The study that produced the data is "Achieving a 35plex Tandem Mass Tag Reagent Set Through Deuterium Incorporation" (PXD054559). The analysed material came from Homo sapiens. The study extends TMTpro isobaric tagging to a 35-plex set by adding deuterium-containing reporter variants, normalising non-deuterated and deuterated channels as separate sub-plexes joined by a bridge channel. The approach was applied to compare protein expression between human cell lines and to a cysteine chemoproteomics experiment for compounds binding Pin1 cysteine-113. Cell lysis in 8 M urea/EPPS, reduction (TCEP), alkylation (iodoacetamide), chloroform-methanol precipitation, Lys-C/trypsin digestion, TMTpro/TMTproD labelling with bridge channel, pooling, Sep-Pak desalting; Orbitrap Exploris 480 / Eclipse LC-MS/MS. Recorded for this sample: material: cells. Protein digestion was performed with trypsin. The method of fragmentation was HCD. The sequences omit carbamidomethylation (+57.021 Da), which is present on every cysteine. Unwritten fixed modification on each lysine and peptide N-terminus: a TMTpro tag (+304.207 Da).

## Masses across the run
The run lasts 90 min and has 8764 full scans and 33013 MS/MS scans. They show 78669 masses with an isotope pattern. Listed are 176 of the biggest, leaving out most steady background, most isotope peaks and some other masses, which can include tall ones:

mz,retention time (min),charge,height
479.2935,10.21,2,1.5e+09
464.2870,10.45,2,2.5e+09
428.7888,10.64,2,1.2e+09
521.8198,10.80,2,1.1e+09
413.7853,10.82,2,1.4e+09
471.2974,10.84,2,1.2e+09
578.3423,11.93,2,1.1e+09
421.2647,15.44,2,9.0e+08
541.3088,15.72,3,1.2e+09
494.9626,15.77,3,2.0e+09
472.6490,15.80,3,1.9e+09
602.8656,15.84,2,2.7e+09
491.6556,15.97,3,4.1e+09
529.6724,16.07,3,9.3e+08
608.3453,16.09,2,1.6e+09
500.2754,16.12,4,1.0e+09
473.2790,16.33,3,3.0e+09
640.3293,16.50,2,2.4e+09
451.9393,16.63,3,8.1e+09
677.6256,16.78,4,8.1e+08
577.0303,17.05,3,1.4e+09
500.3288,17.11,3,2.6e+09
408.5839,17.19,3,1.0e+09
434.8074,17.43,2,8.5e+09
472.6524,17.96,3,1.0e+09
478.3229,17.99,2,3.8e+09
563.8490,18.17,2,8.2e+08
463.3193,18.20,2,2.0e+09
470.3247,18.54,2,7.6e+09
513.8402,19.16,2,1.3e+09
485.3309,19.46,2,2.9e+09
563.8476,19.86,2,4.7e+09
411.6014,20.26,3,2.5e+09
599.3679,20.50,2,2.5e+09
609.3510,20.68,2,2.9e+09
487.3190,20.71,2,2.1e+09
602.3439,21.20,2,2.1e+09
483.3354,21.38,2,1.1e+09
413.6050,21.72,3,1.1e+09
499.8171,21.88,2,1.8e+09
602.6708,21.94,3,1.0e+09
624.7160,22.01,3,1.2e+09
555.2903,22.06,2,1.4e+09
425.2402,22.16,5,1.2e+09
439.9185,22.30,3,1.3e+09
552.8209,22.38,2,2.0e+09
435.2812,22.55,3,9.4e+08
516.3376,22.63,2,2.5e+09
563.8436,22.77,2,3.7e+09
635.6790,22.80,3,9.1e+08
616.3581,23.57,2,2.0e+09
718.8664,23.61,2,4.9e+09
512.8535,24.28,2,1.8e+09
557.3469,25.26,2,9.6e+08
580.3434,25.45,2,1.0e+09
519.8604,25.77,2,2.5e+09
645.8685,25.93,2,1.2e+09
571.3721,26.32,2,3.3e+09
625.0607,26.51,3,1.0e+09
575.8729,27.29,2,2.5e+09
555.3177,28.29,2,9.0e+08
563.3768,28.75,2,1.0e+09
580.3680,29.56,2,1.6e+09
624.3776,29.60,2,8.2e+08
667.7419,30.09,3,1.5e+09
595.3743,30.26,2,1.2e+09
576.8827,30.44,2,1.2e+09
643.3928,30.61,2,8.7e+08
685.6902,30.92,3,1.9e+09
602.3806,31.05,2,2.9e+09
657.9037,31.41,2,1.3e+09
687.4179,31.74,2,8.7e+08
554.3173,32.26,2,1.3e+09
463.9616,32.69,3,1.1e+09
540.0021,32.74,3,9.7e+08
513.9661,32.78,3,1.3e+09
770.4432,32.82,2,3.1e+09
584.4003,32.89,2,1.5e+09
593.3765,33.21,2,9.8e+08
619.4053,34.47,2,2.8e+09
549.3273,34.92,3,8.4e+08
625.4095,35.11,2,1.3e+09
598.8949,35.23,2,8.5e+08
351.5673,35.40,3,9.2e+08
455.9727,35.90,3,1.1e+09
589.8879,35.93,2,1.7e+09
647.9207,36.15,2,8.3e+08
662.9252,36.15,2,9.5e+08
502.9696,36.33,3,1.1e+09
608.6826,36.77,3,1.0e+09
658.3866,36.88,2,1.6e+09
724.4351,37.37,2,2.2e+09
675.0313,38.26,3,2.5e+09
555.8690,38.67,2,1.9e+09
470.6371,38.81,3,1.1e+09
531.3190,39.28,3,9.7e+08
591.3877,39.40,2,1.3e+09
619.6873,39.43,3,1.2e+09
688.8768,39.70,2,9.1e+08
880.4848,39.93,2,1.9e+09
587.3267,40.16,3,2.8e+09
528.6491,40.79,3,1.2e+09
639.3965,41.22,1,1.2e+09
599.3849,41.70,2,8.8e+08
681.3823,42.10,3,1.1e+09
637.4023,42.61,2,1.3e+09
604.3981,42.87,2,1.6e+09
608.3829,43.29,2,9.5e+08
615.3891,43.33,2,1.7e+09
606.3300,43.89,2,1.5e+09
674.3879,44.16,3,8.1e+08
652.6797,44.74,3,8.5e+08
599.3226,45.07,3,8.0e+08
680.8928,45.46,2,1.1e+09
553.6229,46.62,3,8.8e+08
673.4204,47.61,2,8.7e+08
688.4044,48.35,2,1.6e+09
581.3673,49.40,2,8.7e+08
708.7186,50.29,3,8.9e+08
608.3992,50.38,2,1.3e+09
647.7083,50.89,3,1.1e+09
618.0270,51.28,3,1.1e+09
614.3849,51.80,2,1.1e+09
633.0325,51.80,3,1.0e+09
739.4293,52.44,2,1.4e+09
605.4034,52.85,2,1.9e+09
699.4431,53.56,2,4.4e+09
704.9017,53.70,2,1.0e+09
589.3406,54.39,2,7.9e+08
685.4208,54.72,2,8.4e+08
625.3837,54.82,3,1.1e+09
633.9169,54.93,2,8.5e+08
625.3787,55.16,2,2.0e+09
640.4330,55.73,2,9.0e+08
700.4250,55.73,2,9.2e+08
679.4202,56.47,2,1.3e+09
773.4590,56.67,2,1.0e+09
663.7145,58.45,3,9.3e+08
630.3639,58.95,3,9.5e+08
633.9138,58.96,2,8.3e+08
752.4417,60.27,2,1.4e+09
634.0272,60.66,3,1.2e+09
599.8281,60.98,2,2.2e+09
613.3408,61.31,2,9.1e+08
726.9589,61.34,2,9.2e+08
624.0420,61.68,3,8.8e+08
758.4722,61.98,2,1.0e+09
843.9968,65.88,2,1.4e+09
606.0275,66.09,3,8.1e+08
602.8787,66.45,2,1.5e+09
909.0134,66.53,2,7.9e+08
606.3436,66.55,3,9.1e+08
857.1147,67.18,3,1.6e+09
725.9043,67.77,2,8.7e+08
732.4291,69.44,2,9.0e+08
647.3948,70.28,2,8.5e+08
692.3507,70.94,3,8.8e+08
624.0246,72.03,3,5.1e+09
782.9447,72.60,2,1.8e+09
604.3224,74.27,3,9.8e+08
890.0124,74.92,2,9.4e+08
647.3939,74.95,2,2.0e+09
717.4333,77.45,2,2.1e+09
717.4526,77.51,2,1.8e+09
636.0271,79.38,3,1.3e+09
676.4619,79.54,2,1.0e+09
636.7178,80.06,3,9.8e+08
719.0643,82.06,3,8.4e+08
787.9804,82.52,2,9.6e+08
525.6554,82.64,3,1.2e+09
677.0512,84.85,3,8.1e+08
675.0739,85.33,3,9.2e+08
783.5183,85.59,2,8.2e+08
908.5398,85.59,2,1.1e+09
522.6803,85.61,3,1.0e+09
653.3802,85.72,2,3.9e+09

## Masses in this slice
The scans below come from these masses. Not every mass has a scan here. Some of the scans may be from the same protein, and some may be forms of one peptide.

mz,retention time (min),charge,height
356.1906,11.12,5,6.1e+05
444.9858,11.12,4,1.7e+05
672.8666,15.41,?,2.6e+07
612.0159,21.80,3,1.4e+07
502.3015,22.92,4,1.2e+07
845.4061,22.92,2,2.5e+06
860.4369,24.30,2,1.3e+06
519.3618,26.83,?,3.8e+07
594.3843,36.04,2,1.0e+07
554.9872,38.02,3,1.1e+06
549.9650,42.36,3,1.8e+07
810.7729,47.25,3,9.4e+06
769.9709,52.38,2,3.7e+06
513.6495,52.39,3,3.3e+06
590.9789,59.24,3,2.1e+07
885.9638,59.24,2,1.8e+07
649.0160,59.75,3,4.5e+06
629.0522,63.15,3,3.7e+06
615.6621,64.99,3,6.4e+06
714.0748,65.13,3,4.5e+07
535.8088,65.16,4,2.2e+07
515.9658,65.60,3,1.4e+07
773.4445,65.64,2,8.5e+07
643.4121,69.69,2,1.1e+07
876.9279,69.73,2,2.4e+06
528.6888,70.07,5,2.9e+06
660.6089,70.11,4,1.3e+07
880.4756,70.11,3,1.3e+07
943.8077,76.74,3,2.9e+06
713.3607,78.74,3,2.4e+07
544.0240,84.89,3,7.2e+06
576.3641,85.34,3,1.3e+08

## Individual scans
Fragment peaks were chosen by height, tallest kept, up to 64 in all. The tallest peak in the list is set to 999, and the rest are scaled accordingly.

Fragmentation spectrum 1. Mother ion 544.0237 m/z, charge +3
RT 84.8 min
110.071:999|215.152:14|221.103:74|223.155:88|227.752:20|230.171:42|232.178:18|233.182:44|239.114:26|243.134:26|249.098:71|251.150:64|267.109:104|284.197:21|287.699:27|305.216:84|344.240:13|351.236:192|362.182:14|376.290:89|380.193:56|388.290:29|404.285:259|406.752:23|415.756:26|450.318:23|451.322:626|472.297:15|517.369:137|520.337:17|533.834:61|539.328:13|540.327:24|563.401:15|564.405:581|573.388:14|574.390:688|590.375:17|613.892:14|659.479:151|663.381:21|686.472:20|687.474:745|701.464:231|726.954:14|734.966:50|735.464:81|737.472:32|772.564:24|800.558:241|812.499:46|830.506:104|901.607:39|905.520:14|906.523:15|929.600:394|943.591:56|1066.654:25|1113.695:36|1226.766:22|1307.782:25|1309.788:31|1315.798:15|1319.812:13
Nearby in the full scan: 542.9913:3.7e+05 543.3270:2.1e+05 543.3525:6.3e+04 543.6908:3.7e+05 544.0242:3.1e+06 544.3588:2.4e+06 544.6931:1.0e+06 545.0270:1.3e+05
Candidate peptides:
1. VIGIIEHLK [confident, 99%]
Labelled peaks:
y1 451.322
y2 564.405
y3 701.464
y3(2+) 351.236
y4 830.506
y4(2+) 415.756
y5 943.591
y5(2+) 472.297
y7 1113.695
y8(2+) 613.892
b1 404.285
b2 517.369
b3 574.390
b4 687.474
b5 800.558
b6 929.600
b7 1066.654
b7(2+) 533.834
b8(2+) 590.375
y4-H2O 812.499
y4-H2O(2+) 406.752
a1 376.290
a4 659.479
a5 772.564
a6 901.607
internal-HL-CO 223.155
internal-EH-CO 239.114
internal-IE 243.134
internal-EH-H2O 249.098
internal-HL 251.150
internal-EH 267.109
internal-IGI 284.197
internal-IEH-H2O 362.182
internal-IEH 380.193
immonium H 110.071
intact tag 305.216

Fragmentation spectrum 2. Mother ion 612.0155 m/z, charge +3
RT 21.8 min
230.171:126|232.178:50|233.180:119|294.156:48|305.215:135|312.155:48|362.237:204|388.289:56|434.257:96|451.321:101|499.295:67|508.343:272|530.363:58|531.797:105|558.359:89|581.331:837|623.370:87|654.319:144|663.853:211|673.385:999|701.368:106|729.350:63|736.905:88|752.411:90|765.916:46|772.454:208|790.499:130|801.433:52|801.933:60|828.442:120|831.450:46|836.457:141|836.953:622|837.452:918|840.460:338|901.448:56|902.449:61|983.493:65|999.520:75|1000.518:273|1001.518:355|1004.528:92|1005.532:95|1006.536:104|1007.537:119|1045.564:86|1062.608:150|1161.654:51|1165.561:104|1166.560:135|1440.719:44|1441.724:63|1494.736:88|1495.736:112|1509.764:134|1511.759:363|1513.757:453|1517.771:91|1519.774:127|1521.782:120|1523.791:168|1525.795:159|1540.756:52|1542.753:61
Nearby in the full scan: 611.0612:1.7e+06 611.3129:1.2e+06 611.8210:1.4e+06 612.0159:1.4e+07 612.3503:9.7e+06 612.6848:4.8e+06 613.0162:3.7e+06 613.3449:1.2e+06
Candidate peptides:
1. GPVDVPGREDGK [confident, 99%]
Labelled peaks:
y1 451.321
y2 508.343
y3 623.370
y4 752.411
y7(2+) 531.797
y8 1161.654
y8(2+) 581.331
y11(2+) 736.905
b1 362.237
b3 558.359
b4 673.385
b5 772.454
b10(2+) 663.853
y7-NH3 1045.564
a3 530.363
internal-PVD 312.155
intact tag 305.215

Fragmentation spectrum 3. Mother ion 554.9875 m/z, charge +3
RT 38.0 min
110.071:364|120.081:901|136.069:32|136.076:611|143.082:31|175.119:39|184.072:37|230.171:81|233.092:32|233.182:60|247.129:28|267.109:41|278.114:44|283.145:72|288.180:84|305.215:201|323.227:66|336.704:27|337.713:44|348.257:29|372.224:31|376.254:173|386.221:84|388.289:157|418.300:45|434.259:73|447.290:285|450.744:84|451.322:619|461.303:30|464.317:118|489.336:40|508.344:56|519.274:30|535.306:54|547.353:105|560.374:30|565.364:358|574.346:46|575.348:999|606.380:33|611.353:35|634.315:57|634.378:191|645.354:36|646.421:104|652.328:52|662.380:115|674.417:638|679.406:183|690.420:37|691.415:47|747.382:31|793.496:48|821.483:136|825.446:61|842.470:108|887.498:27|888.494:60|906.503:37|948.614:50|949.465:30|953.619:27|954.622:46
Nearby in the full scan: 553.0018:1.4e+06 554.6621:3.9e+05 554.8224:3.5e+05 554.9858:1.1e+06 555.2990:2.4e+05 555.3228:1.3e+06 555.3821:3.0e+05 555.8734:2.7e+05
Candidate peptides:
1. AAQVFYNNK [confident, 99%]
Labelled peaks:
y1 451.322
y2 565.364
y3 679.406
y4 842.470
b1 376.254
b2 447.290
b3 575.348
b4 674.417
b5 821.483
y3-NH3 662.380
y4-NH3 825.446
a1 348.257
a3 547.353
a4 646.421
a5 793.496
internal-YN 278.114
immonium F 120.081
immonium Y 136.076
intact tag 305.215

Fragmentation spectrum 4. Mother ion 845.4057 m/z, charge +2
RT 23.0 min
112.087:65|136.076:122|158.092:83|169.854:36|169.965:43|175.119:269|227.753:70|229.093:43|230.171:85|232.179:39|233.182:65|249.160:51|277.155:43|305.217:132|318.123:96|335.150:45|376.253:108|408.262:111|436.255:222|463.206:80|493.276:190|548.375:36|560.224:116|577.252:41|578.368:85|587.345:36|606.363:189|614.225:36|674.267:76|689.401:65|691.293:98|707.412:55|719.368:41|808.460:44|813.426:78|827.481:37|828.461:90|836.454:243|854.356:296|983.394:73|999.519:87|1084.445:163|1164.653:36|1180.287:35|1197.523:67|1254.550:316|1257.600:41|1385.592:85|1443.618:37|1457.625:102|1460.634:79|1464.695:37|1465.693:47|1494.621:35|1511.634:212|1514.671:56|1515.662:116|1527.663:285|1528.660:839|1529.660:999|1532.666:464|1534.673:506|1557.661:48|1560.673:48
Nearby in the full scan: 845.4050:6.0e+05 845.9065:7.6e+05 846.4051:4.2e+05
Candidate peptides:
1. MGITEYNNQCR [confident, 99%]
Labelled peaks:
y1 175.119
y2 335.150
y3 463.206
y4 577.252
y5 691.293
y6 854.356
y7 983.394
y8 1084.445
y9 1197.523
y10 1254.550
b1 436.255
b2 493.276
b3 606.363
b4 707.412
b5 836.454
b6 999.519
y1-NH3 158.092
y2-NH3 318.123
y4-NH3 560.224
y5-NH3 674.267
b4-H2O 689.401
a1 408.262
a3 578.368
a5 808.460
immonium R-NH3 112.087
immonium Y 136.076
intact tag 305.217

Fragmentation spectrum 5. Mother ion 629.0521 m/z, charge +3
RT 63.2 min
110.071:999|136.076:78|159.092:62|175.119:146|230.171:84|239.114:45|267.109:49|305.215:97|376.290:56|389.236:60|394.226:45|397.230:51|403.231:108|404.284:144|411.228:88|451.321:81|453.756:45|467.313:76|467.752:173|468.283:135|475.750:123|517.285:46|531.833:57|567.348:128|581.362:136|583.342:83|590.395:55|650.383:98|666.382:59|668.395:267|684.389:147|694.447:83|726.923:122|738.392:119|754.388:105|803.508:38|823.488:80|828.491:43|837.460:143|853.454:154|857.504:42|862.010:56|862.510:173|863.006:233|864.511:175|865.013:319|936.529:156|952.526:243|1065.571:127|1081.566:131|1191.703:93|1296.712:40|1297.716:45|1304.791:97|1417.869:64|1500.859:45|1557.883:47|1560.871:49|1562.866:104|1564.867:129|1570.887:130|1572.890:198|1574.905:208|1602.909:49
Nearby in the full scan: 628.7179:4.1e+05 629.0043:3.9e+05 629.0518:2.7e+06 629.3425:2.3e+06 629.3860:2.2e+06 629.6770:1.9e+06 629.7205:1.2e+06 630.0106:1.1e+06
Candidate peptides:
1. YIIEELNVRK [confident, 99%]
Labelled peaks:
y1 451.321
y5(2+) 467.313
y6(2+) 531.833
y7 1191.703
y8 1304.791
y9 1417.869
b1 468.283
b2 581.362
b3 694.447
b4 823.488
b5 952.526
y2-NH3 590.395
y4-NH3 803.508
immonium Y 136.076
intact tag 305.215

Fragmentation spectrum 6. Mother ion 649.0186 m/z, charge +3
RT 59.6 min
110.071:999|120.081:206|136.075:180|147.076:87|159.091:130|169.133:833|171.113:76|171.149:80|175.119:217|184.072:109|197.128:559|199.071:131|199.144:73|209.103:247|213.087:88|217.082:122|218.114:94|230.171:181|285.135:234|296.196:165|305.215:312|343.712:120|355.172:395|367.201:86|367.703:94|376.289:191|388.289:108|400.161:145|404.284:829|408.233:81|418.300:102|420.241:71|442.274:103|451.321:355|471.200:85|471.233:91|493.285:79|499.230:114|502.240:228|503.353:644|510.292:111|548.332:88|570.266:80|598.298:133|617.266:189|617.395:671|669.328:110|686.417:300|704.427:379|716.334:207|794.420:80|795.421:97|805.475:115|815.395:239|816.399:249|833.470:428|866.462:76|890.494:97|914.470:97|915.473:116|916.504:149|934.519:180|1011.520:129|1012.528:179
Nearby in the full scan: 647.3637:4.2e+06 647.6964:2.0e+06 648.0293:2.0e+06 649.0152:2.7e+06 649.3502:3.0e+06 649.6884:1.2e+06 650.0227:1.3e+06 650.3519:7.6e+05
Candidate peptides:
1. VVNSETPVVVDFHAQ [confident, 99%]
Labelled peaks:
y1 147.076
y2 218.114
y3 355.172
y4 502.240
y5 617.266
y6 716.334
y7 815.395
y8 914.470
y9 1011.520
b1 404.284
b2 503.353
b3 617.395
b4 704.427
b5 833.470
b6 934.519
b4-H2O 686.417
b6-H2O 916.504
a1 376.289
a5 805.475
internal-PV-CO 169.133
internal-VV-CO 171.149
internal-PV 197.128
internal-SE-H2O 199.071
internal-VV 199.144
internal-HA 209.103
internal-SE 217.082
internal-FH 285.135
internal-PVV 296.196
internal-DFH 400.161
internal-DFHA 471.200
internal-VDFH 499.230
internal-PVVVD 510.292
immonium H 110.071
immonium F 120.081
intact tag 305.215
y7+i 816.399

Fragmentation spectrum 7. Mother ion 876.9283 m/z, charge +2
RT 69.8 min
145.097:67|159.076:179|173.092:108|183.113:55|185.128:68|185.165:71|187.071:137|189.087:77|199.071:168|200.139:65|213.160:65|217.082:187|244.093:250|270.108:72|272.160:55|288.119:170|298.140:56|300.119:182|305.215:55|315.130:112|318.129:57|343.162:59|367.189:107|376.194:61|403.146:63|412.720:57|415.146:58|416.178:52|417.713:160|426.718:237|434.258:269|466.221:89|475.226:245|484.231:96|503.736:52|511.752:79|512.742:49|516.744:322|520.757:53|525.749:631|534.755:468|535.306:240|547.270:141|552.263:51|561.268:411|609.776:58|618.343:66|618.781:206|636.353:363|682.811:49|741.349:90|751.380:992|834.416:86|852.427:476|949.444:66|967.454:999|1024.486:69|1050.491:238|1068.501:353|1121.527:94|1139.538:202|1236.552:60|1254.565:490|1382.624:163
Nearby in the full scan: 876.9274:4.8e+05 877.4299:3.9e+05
Candidate peptides: no confident match

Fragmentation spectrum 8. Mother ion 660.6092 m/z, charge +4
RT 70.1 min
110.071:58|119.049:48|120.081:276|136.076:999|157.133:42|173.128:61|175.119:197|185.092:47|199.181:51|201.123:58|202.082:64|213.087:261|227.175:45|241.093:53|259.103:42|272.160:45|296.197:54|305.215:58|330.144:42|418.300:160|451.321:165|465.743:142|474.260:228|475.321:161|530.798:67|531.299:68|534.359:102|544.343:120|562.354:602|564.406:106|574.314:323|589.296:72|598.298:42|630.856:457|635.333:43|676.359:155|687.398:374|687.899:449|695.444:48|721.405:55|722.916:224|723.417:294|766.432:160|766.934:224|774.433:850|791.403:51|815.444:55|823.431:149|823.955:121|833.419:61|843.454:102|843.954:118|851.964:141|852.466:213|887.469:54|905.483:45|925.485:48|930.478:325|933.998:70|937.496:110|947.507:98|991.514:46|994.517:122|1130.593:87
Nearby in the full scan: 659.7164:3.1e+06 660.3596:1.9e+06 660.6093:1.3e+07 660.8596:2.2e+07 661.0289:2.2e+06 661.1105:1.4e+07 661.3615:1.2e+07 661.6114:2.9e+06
Candidate peptides:
1. LGSPDYGNSALLSLPGYRPTTR [confident, 99%]
Labelled peaks:
y1 175.119
y8 947.507
y9(2+) 530.798
y10(2+) 574.314
y11(2+) 630.856
y12(2+) 687.398
y13(2+) 722.916
y14(2+) 766.432
y16(2+) 851.964
b1 418.300
b2 475.321
b3 562.354
b5 774.433
b6 937.496
b7 994.517
y7-NH3 833.419
y8-NH3 930.478
y8-NH3(2+) 465.743
y10-NH3 1130.593
y16-NH3(2+) 843.454
b3-H2O 544.343
a3 534.359
internal-LS-CO 173.128
internal-SP 185.092
internal-LL-CO 199.181
internal-LS 201.123
internal-NS 202.082
internal-PD 213.087
internal-LL 227.175
internal-GNS-H2O 241.093
internal-GNS 259.103
internal-SAL 272.160
immonium Y 136.076
intact tag 305.215
y9(2+)+i 531.299
y12(2+)+i 687.899
y13(2+)+i 723.417
y14(2+)+i 766.934
y16-NH3(2+)+i 843.954
y16(2+)+i 852.466

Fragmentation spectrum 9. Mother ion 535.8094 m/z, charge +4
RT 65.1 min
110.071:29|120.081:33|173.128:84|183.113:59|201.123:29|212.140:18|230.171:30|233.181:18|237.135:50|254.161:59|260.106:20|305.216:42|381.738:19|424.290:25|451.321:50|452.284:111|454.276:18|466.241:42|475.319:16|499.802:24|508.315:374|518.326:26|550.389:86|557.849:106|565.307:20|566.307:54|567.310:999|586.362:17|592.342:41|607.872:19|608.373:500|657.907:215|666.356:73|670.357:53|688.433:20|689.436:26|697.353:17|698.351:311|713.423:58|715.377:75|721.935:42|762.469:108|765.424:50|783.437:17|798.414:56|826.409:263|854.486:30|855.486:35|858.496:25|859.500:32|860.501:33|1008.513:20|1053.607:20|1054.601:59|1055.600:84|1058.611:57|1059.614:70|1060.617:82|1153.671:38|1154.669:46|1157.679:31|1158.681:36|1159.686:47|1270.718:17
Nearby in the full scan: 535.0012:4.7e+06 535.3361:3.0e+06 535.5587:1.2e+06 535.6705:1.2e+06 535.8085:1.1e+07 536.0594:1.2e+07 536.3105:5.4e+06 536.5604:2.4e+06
Candidate peptides:
1. FDMQVTVPRPDVK [confident, 99%]
Labelled peaks:
y1 451.321
y2 550.389
y4 762.469
y4(2+) 381.738
y6(2+) 508.315
y7(2+) 557.849
y8(2+) 608.373
y9(2+) 657.907
y10(2+) 721.935
b1 452.284
b2 567.310
b3 698.351
b4 826.409
y6-NH3(2+) 499.802
y10-NH3(2+) 713.423
b6-H2O 1008.513
a1 424.290
a3 670.357
a4 798.414
internal-VT-CO 173.128
internal-VT-H2O 183.113
internal-VT 201.123
internal-PR 254.161
internal-MQ 260.106
internal-TVPR 454.276
internal-PRPD 466.241
internal-PRPDV 565.307
immonium F 120.081
intact tag 305.216

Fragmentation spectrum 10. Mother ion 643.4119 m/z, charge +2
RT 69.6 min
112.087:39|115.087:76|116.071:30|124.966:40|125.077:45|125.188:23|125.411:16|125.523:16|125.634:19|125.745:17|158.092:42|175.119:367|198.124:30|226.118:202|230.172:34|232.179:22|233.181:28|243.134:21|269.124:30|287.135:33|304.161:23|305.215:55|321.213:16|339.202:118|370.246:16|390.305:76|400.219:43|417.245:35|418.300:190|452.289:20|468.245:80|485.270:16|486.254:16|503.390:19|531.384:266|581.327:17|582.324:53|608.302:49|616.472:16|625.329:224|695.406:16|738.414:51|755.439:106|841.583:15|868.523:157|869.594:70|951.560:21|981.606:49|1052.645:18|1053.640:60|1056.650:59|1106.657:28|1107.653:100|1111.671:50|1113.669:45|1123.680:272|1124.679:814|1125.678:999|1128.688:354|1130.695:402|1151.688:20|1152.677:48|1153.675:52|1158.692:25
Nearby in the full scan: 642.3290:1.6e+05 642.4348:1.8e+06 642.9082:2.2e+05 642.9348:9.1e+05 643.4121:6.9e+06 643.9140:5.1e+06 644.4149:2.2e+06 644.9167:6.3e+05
Candidate peptides:
1. LILPQLER [fairly confident, 95%]
Labelled peaks:
y1 175.119
y2 304.161
y3 417.245
y6 755.439
y7 868.523
b1 418.300
b2 531.384
y1-NH3 158.092
y2-NH3 287.135
y3-NH3 400.219
y5-NH3 625.329
y6-NH3 738.414
a1 390.305
a2 503.390
a3 616.472
internal-LPQ 339.202
internal-ILPQ 452.289
internal-PQLE 468.245
immonium R-NH3 112.087
intact tag 305.215

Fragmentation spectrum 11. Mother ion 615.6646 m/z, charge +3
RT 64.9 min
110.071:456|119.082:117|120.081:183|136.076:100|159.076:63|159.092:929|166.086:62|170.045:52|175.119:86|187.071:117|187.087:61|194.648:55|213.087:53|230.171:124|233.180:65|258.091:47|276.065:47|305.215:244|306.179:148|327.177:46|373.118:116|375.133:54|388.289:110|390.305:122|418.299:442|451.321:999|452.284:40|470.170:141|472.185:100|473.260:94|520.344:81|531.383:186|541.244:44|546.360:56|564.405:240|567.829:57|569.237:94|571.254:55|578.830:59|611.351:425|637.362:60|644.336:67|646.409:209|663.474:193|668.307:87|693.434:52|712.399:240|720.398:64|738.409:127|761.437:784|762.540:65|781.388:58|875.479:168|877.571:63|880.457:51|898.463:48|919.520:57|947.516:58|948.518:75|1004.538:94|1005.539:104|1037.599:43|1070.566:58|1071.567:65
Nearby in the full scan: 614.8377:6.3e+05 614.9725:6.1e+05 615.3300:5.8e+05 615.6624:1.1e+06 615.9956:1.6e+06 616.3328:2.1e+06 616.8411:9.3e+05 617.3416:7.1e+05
Candidate peptides:
1. ILDDWGETCK [confident, 99%]
Labelled peaks:
y1 451.321
y2 611.351
y2(2+) 306.179
y3 712.399
y5 898.463
b1 418.299
b2 531.383
b3 646.409
b4 761.437
b5 947.516
b6 1004.538
y5-H2O 880.457
a1 390.305
a5 919.520
internal-GE-CO 159.076
internal-GE 187.071
immonium W 159.092
intact tag 305.215
b6+i 1005.539

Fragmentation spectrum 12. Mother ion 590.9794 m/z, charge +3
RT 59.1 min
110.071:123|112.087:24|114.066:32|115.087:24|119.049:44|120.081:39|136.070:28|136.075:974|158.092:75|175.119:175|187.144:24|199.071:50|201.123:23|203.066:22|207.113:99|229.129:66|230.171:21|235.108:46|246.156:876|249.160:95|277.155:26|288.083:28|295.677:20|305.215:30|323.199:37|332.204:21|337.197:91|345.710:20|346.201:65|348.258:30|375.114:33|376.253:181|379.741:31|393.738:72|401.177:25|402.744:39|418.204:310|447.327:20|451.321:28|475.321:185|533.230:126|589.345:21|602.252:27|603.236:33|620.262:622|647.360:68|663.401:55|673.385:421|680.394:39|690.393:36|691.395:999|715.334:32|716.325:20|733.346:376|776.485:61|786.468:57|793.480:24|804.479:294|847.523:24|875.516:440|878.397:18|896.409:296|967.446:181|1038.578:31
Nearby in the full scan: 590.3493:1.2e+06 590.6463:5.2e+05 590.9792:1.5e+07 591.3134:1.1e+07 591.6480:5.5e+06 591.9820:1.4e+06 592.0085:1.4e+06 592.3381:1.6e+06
Candidate peptides:
1. AVDTLAYLSDGDAR [confident, 99%]
Labelled peaks:
y1 175.119
y2 246.156
y4 418.204
y5 533.230
y6 620.262
y7 733.346
y8 896.409
y9 967.446
b1 376.253
b2 475.321
b4 691.395
b5 804.479
b6 875.516
b7 1038.578
y1-NH3 158.092
y2-NH3 229.129
y4-NH3 401.177
y6-H2O 602.252
y6-NH3 603.236
y7-H2O 715.334
y7-NH3 716.325
y8-H2O 878.397
b4-H2O 673.385
b5-H2O 786.468
a1 348.258
a2 447.327
a4 663.401
a5 776.485
a6 847.523
internal-LS 201.123
internal-SD 203.066
internal-AY-CO 207.113
internal-AY 235.108
internal-YL-CO 249.160
internal-YL 277.155
internal-DGD 288.083
internal-SDGD 375.114
immonium R-NH3 112.087
immonium Y 136.075
intact tag 305.215

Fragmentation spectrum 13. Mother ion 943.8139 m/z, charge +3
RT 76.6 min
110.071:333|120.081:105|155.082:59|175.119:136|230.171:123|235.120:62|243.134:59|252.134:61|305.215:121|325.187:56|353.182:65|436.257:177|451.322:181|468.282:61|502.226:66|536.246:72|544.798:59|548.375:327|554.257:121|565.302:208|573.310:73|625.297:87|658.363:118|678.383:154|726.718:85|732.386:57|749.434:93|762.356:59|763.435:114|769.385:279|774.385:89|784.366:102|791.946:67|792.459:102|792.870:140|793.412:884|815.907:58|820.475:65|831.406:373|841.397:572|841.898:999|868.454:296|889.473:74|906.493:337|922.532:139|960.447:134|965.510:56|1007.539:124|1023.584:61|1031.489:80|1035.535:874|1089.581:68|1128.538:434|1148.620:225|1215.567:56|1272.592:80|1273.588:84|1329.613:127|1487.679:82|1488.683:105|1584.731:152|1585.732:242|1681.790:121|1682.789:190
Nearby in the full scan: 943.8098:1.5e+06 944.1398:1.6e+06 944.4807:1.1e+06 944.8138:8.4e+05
Candidate peptides:
1. MELDLELPPGTGGSPAEGGGSGGGGGLR [fairly confident, 90%]
Labelled peaks:
y1 175.119
y7 573.310
y10 774.385
y11 831.406
y12 960.447
y13 1031.489
y14 1128.538
y15 1215.567
y16 1272.592
y17 1329.613
y19 1487.679
y20 1584.731
y20(2+) 792.870
y21 1681.790
y21(2+) 841.397
b1 436.257
b2 565.302
b3 678.383
b4 793.412
b5 906.493
b6 1035.535
b7 1148.620
a6 1007.539
internal-PG 155.082
internal-EL 243.134
internal-PPG 252.134
internal-PPGT 353.182
intact tag 305.215
y21(2+)+i 841.898
y16+i 1273.588
y19+i 1488.683
y20+i 1585.732
y21+i 1682.789

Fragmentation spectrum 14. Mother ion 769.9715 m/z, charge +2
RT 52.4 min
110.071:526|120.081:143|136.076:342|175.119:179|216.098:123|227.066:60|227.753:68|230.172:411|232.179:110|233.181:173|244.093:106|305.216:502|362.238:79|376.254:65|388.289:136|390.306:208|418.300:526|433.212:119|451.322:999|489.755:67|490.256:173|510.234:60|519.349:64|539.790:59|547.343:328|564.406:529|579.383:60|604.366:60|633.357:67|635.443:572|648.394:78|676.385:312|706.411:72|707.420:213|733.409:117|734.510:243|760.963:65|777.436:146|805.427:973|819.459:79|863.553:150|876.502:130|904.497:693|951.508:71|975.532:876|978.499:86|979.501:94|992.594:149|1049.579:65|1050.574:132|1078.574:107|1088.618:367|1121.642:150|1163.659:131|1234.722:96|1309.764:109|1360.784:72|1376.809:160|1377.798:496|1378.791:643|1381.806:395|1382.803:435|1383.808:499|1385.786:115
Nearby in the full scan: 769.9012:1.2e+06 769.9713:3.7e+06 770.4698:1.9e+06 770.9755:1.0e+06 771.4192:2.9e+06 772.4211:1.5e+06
Candidate peptides:
1. LEEEVALK [confident, 99%]
Labelled peaks:
y1 451.322
y2 564.406
y3 635.443
y4 734.510
y5 863.553
y6 992.594
y7 1121.642
b1 418.300
b2 547.343
b3 676.385
b4 805.427
b5 904.497
b6 975.532
b7 1088.618
a1 390.306
a2 519.349
a3 648.394
a4 777.436
a5 876.502
parent-H2O(2+) 760.963
intact tag 305.216

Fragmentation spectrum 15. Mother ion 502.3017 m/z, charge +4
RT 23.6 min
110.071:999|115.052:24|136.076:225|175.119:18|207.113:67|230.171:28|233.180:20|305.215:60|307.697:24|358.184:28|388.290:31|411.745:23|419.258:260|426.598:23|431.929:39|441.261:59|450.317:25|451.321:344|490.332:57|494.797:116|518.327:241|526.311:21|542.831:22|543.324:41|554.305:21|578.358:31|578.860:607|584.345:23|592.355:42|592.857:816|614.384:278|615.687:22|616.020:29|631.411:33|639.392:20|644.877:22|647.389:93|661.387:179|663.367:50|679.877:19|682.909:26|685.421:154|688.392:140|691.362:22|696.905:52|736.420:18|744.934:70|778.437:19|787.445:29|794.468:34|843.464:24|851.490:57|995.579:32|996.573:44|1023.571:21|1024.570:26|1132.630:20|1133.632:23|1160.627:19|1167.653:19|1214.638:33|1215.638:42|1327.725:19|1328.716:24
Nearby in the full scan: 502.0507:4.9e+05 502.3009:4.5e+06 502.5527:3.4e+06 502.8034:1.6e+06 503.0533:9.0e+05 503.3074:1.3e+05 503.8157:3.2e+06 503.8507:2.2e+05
Candidate peptides:
1. NVLSNRPVHAYK [confident, 99%]
Labelled peaks:
y1 451.321
y2 614.384
y2(2+) 307.697
y3 685.421
y4(2+) 411.745
y8(2+) 644.877
y9(2+) 688.392
y10(2+) 744.934
y11(2+) 794.468
b1 419.258
b2 518.327
b3 631.411
b6(2+) 494.797
b7(2+) 543.324
b8(2+) 592.857
b9(2+) 661.387
b9(3+) 441.261
b10(2+) 696.905
b11(2+) 778.437
y9-NH3(2+) 679.877
y10-NH3(2+) 736.420
b8-NH3(2+) 584.345
a2 490.332
internal-SNR 358.184
immonium H 110.071
immonium Y 136.076
intact tag 305.215

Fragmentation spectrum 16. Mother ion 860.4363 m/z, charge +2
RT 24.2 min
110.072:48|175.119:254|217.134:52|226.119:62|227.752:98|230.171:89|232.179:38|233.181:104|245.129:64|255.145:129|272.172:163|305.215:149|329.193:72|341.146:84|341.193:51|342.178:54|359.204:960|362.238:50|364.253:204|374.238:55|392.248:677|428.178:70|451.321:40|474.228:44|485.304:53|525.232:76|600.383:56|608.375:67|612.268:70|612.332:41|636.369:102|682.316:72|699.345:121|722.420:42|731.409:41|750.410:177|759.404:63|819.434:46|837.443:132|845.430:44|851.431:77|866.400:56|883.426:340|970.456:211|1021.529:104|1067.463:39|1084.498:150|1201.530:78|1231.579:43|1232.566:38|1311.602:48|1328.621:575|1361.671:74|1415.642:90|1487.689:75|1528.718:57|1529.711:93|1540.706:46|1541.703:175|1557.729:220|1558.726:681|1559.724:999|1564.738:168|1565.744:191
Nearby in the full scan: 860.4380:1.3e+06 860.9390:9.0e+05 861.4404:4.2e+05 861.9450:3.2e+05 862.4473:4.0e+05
Candidate peptides:
1. SPFNSPSPQDSPR [confident, 99%]
Labelled peaks:
y1 175.119
y2 272.172
y3 359.204
y4 474.228
y6 699.345
y8 883.426
y9 970.456
y10 1084.498
y11 1231.579
y12 1328.621
b1 392.248
b3 636.369
b4 750.410
b5 837.443
b7 1021.529
b10 1361.671
y2-NH3 255.145
y3-H2O 341.193
y3-NH3 342.178
y6-NH3 682.316
y8-NH3 866.400
y10-NH3 1067.463
y12-NH3 1311.602
b5-H2O 819.434
b12-NH3 1528.718
a1 364.253
a3 608.375
a4 722.420
parent-H2O(2+) 851.431
internal-PF-CO 217.134
internal-PQ 226.119
internal-PF 245.129
internal-PQD 341.146
internal-SPQD 428.178
internal-PSPQD 525.232
intact tag 305.215
b12-NH3+i 1529.711

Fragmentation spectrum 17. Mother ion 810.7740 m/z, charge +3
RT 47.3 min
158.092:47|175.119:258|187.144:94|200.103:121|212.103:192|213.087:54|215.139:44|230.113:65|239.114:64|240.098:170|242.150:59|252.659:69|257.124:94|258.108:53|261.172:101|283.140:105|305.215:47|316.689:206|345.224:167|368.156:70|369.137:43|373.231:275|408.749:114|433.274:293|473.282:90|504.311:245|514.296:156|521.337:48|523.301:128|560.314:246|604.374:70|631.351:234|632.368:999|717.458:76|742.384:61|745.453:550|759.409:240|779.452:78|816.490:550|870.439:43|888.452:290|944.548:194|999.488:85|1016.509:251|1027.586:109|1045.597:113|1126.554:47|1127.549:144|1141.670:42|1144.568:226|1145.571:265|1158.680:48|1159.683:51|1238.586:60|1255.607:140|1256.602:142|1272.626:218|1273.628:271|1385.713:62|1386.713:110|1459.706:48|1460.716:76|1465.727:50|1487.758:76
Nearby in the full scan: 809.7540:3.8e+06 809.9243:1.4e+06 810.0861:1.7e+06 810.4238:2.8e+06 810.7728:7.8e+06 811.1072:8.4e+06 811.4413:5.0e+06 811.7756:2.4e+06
Candidate peptides:
1. QAQLAQTLQQQEQASQGLR [confident, 99%]
Labelled peaks:
y1 175.119
y3 345.224
y4 473.282
y5 560.314
y6 631.351
y7 759.409
y8 888.452
y9 1016.509
y10 1144.568
y11 1272.626
y12 1385.713
b1 433.274
b2 504.311
b3 632.368
b4 745.453
b5 816.490
b6 944.548
b7 1045.597
b8 1158.680
y1-NH3 158.092
y7-NH3 742.384
y8-H2O 870.439
y9-NH3 999.488
y10-H2O 1126.554
y10-NH3 1127.549
y11-NH3 1255.607
b7-H2O 1027.586
a3 604.374
a4 717.458
internal-TL-CO 187.144
internal-AQ 200.103
internal-QT-H2O 212.103
internal-TL 215.139
internal-QT 230.113
internal-QE-H2O 240.098
internal-QL 242.150
internal-QQ 257.124
internal-QE 258.108
intact tag 305.215
y10+i 1145.571
b8+i 1159.683
y11-NH3+i 1256.602
y11+i 1273.628

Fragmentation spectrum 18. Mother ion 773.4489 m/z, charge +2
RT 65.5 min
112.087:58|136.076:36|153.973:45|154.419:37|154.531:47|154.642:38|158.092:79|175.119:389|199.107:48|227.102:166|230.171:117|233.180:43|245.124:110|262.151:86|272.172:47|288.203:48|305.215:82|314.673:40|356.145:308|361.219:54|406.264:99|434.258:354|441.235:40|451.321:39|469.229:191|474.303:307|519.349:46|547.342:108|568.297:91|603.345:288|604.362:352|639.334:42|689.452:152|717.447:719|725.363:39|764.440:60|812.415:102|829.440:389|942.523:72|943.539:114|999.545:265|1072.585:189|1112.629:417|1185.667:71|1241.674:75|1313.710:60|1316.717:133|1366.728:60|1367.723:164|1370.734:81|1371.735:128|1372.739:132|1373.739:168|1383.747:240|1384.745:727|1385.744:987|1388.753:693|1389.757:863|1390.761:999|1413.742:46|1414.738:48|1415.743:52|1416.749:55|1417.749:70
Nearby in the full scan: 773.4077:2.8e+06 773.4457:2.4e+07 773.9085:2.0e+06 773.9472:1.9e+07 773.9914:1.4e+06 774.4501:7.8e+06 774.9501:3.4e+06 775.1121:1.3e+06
Candidate peptides:
1. ELGLPEELVSR [confident, 99%]
Labelled peaks:
y1 175.119
y2 262.151
y3 361.219
y4 474.303
y5 603.345
y7 829.440
y8 942.523
y9 999.545
y10 1112.629
b1 434.258
b2 547.342
b3 604.362
b4 717.447
b6 943.539
b7 1072.585
b8 1185.667
y1-NH3 158.092
y2-NH3 245.124
y7-NH3 812.415
a1 406.264
a2 519.349
a4 689.452
parent-H2O(2+) 764.440
internal-PEE 356.145
internal-LPEE 469.229
internal-PEELV 568.297
immonium R-NH3 112.087
intact tag 305.215

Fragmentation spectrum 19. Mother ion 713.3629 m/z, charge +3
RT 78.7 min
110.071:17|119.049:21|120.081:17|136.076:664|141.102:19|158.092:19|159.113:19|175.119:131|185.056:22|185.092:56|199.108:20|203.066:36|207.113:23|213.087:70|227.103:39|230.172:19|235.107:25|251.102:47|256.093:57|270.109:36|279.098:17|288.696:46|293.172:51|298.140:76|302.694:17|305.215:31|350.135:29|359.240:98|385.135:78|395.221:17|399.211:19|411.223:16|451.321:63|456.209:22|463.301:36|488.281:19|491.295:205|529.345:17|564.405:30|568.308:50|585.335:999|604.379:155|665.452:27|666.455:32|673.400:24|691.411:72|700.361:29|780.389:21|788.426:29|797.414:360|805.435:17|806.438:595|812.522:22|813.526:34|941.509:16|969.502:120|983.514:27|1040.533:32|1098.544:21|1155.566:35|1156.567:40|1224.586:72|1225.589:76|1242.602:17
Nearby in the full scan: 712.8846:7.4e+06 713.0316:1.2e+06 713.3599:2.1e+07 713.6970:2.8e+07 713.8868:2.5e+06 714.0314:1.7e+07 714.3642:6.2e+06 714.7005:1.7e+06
Candidate peptides:
1. WISDYADSVPDPEALR [confident, 99%]
Labelled peaks:
y1 175.119
y3 359.240
y4 488.281
y5 585.335
y5(2+) 293.172
y6 700.361
y7 797.414
y7(2+) 399.211
y9 983.514
y10 1098.544
b1 491.295
b2 604.379
b3 691.411
b4 806.438
b5 969.502
b6 1040.533
b7 1155.566
b8 1242.602
y1-NH3 158.092
y5-NH3 568.308
y7-NH3 780.389
b3-H2O 673.400
b4-H2O 788.426
b8-H2O 1224.586
a1 463.301
a5 941.509
internal-SD-H2O 185.056
internal-PD-CO 185.092
internal-PE-CO 199.108
internal-SD 203.066
internal-YA-CO 207.113
internal-PD 213.087
internal-PE 227.103
internal-YA 235.107
internal-DY-CO 251.102
internal-DY 279.098
internal-PEA 298.140
internal-DYA 350.135
internal-PEAL 411.223
immonium Y 136.076
intact tag 305.215
b7+i 1156.567
b8-H2O+i 1225.589

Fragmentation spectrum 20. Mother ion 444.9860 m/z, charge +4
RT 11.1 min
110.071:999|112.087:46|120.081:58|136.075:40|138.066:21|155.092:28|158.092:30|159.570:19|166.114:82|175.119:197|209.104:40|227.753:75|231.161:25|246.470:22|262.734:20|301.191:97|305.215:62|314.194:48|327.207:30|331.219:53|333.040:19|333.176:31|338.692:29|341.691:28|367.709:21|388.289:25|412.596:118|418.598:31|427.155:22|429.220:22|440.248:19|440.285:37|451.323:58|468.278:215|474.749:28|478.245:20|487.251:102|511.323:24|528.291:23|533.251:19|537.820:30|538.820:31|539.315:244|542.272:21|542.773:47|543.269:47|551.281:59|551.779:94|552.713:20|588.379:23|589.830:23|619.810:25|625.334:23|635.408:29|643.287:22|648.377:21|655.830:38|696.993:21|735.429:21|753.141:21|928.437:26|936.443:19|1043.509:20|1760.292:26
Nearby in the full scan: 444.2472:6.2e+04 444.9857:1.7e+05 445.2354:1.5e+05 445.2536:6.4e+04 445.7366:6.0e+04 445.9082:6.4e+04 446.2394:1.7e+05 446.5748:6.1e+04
Candidate peptides:
1. YAHQSGFHVDRR [confident, 99%]
Labelled peaks:
y1 175.119
y2 331.219
y2(2+) 166.114
y5(2+) 341.691
y8(2+) 487.251
y9(2+) 551.281
y10(2+) 619.810
b1 468.278
b2 539.315
b3(2+) 338.692
b6(2+) 474.749
y1-NH3 158.092
y2-NH3 314.194
y3-NH3 429.220
y4-NH3 528.291
y5-NH3(2+) 333.176
y8-H2O(2+) 478.245
y9-H2O(2+) 542.272
y9-NH3(2+) 542.773
a1 440.285
a2 511.323
a3 648.377
internal-AH 209.104
immonium H 110.071
immonium R-NH3 112.087
immonium F 120.081
immonium Y 136.075
intact tag 305.215
y9-NH3(2+)+i 543.269

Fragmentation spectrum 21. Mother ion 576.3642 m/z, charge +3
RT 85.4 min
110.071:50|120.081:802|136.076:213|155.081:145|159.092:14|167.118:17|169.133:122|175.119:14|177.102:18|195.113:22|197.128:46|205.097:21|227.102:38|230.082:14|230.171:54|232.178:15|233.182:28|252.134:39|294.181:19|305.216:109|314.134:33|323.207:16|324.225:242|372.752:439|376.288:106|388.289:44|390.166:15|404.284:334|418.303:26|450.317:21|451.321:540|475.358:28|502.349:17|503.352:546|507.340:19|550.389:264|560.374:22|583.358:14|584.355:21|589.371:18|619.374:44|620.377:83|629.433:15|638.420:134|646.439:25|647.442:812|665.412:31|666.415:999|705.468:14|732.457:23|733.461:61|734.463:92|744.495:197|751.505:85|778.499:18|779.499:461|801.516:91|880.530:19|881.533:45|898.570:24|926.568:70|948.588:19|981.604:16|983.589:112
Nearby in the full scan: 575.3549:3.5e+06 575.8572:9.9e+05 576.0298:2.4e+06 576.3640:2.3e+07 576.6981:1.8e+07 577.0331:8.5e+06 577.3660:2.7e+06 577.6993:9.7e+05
Candidate peptides:
1. VVYIFGPPVK [confident, 99%]
Labelled peaks:
y1 451.321
y2 550.389
y3 647.442
y3(2+) 324.225
y4 744.495
y4(2+) 372.752
y5 801.516
y6 948.588
b1 404.284
b2 503.352
b3 666.415
b4 779.499
b5 926.568
b6 983.589
y3-H2O 629.433
a1 376.288
a2 475.358
a3 638.420
a4 751.505
a5 898.570
internal-GP 155.081
internal-PP-CO 167.118
internal-PV-CO 169.133
internal-FG-CO 177.102
internal-PP 195.113
internal-PV 197.128
internal-FG 205.097
internal-GPP 252.134
internal-PPV 294.181
immonium F 120.081
immonium Y 136.076
intact tag 305.216

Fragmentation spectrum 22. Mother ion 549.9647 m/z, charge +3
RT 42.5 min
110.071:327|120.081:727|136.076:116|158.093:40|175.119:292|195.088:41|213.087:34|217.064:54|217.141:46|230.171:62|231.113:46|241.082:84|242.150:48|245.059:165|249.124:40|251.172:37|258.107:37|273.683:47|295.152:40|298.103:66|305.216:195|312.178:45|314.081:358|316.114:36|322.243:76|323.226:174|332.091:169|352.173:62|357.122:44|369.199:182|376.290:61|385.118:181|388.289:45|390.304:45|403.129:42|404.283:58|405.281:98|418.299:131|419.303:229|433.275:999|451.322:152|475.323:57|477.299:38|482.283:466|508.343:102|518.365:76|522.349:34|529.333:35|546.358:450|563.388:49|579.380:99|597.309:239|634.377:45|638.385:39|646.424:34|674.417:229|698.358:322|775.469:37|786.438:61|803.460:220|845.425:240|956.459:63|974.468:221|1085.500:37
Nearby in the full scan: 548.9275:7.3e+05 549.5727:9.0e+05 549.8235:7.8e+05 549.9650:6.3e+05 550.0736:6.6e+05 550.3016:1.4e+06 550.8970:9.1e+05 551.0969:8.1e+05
Candidate peptides:
1. QLQEFTDLGHR [confident, 99%]
Labelled peaks:
y1 175.119
y2 312.178
y3 369.199
y4 482.283
y5 597.309
y6 698.358
y7 845.425
y8 974.468
b1 433.275
b2 546.358
b3 674.417
b4 803.460
y1-NH3 158.093
y2-NH3 295.152
y3-NH3 352.173
y8-H2O 956.459
y9-NH3 1085.500
b2-NH3 529.333
b4-NH3 786.438
a1 405.281
a2 518.365
a3 646.424
internal-GH 195.088
internal-FT-H2O 231.113
internal-LQ 242.150
internal-FT 249.124
internal-QE 258.107
immonium H 110.071
immonium F 120.081
intact tag 305.216

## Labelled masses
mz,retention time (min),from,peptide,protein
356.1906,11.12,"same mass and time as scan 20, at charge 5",YAHQSGFHVDRR,IARS1
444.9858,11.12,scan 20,YAHQSGFHVDRR,IARS1
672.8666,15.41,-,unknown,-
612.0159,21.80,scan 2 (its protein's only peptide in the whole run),GPVDVPGREDGK,SLC38A10 (rests on one peptide)
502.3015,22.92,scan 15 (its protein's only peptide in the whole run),NVLSNRPVHAYK,DVL1P1 (or a close relative) (rests on one peptide)
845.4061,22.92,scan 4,MGITEYNNQCR,IARS1
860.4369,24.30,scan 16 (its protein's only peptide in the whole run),SPFNSPSPQDSPR,NFIC (rests on one peptide)
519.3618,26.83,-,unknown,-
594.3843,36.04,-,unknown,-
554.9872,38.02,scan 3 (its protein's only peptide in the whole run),AAQVFYNNK,ABCA2 (rests on one peptide)
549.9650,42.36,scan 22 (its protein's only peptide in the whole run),QLQEFTDLGHR,PPP1R37 (rests on one peptide)
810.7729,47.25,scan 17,QAQLAQTLQQQEQASQGLR,NUMA1
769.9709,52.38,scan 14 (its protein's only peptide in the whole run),LEEEVALK,PPP3CC (rests on one peptide)
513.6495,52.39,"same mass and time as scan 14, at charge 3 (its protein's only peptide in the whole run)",LEEEVALK,PPP3CC (rests on one peptide)
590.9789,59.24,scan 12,AVDTLAYLSDGDAR,WRNIP1
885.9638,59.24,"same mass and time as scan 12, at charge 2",AVDTLAYLSDGDAR,WRNIP1
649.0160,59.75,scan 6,VVNSETPVVVDFHAQ,TXN2
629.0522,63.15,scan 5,YIIEELNVRK,IARS1
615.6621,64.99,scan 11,ILDDWGETCK,MANF
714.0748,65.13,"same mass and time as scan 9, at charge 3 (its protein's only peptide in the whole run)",FDMQVTVPRPDVK,YME1L1 (rests on one peptide)
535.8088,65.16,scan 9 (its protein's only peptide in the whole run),FDMQVTVPRPDVK,YME1L1 (rests on one peptide)
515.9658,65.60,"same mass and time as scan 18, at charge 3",ELGLPEELVSR,GMPS
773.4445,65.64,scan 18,ELGLPEELVSR,GMPS
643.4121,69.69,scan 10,LILPQLER,LIG4
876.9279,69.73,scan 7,unknown,-
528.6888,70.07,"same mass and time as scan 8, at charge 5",LGSPDYGNSALLSLPGYRPTTR,NUMA1
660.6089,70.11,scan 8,LGSPDYGNSALLSLPGYRPTTR,NUMA1
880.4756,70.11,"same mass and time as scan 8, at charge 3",LGSPDYGNSALLSLPGYRPTTR,NUMA1
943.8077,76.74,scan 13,MELDLELPPGTGGSPAEGGGSGGGGGLR,PABIR1
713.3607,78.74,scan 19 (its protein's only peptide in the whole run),WISDYADSVPDPEALR,RRP7A (rests on one peptide)
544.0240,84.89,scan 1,VIGIIEHLK,LIG4
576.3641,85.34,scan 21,VVYIFGPPVK,GMPS

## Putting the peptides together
- Scans 1 and 10: 2 peptides of DNA ligase 4 (LIG4, P49917). These scans cover residues 70-77 and 637-645 of its 911 residues.
- Scans 4, 5 and 20: 3 peptides of Isoleucine--tRNA ligase, cytoplasmic (IARS1, P41252). These scans cover residues 71-82, 111-121 and 869-878 of its 1262 residues.
- Scans 8 and 17: 2 peptides of Nuclear mitotic apparatus protein 1 (NUMA1, Q14980). These scans cover residues 532-550 and 1860-1881 of its 2115 residues.
- Scans 18 and 21: 2 peptides of GMP synthase [glutamine-hydrolyzing] (GMPS, P49915). These scans cover residues 425-435 and 560-569 of its 693 residues.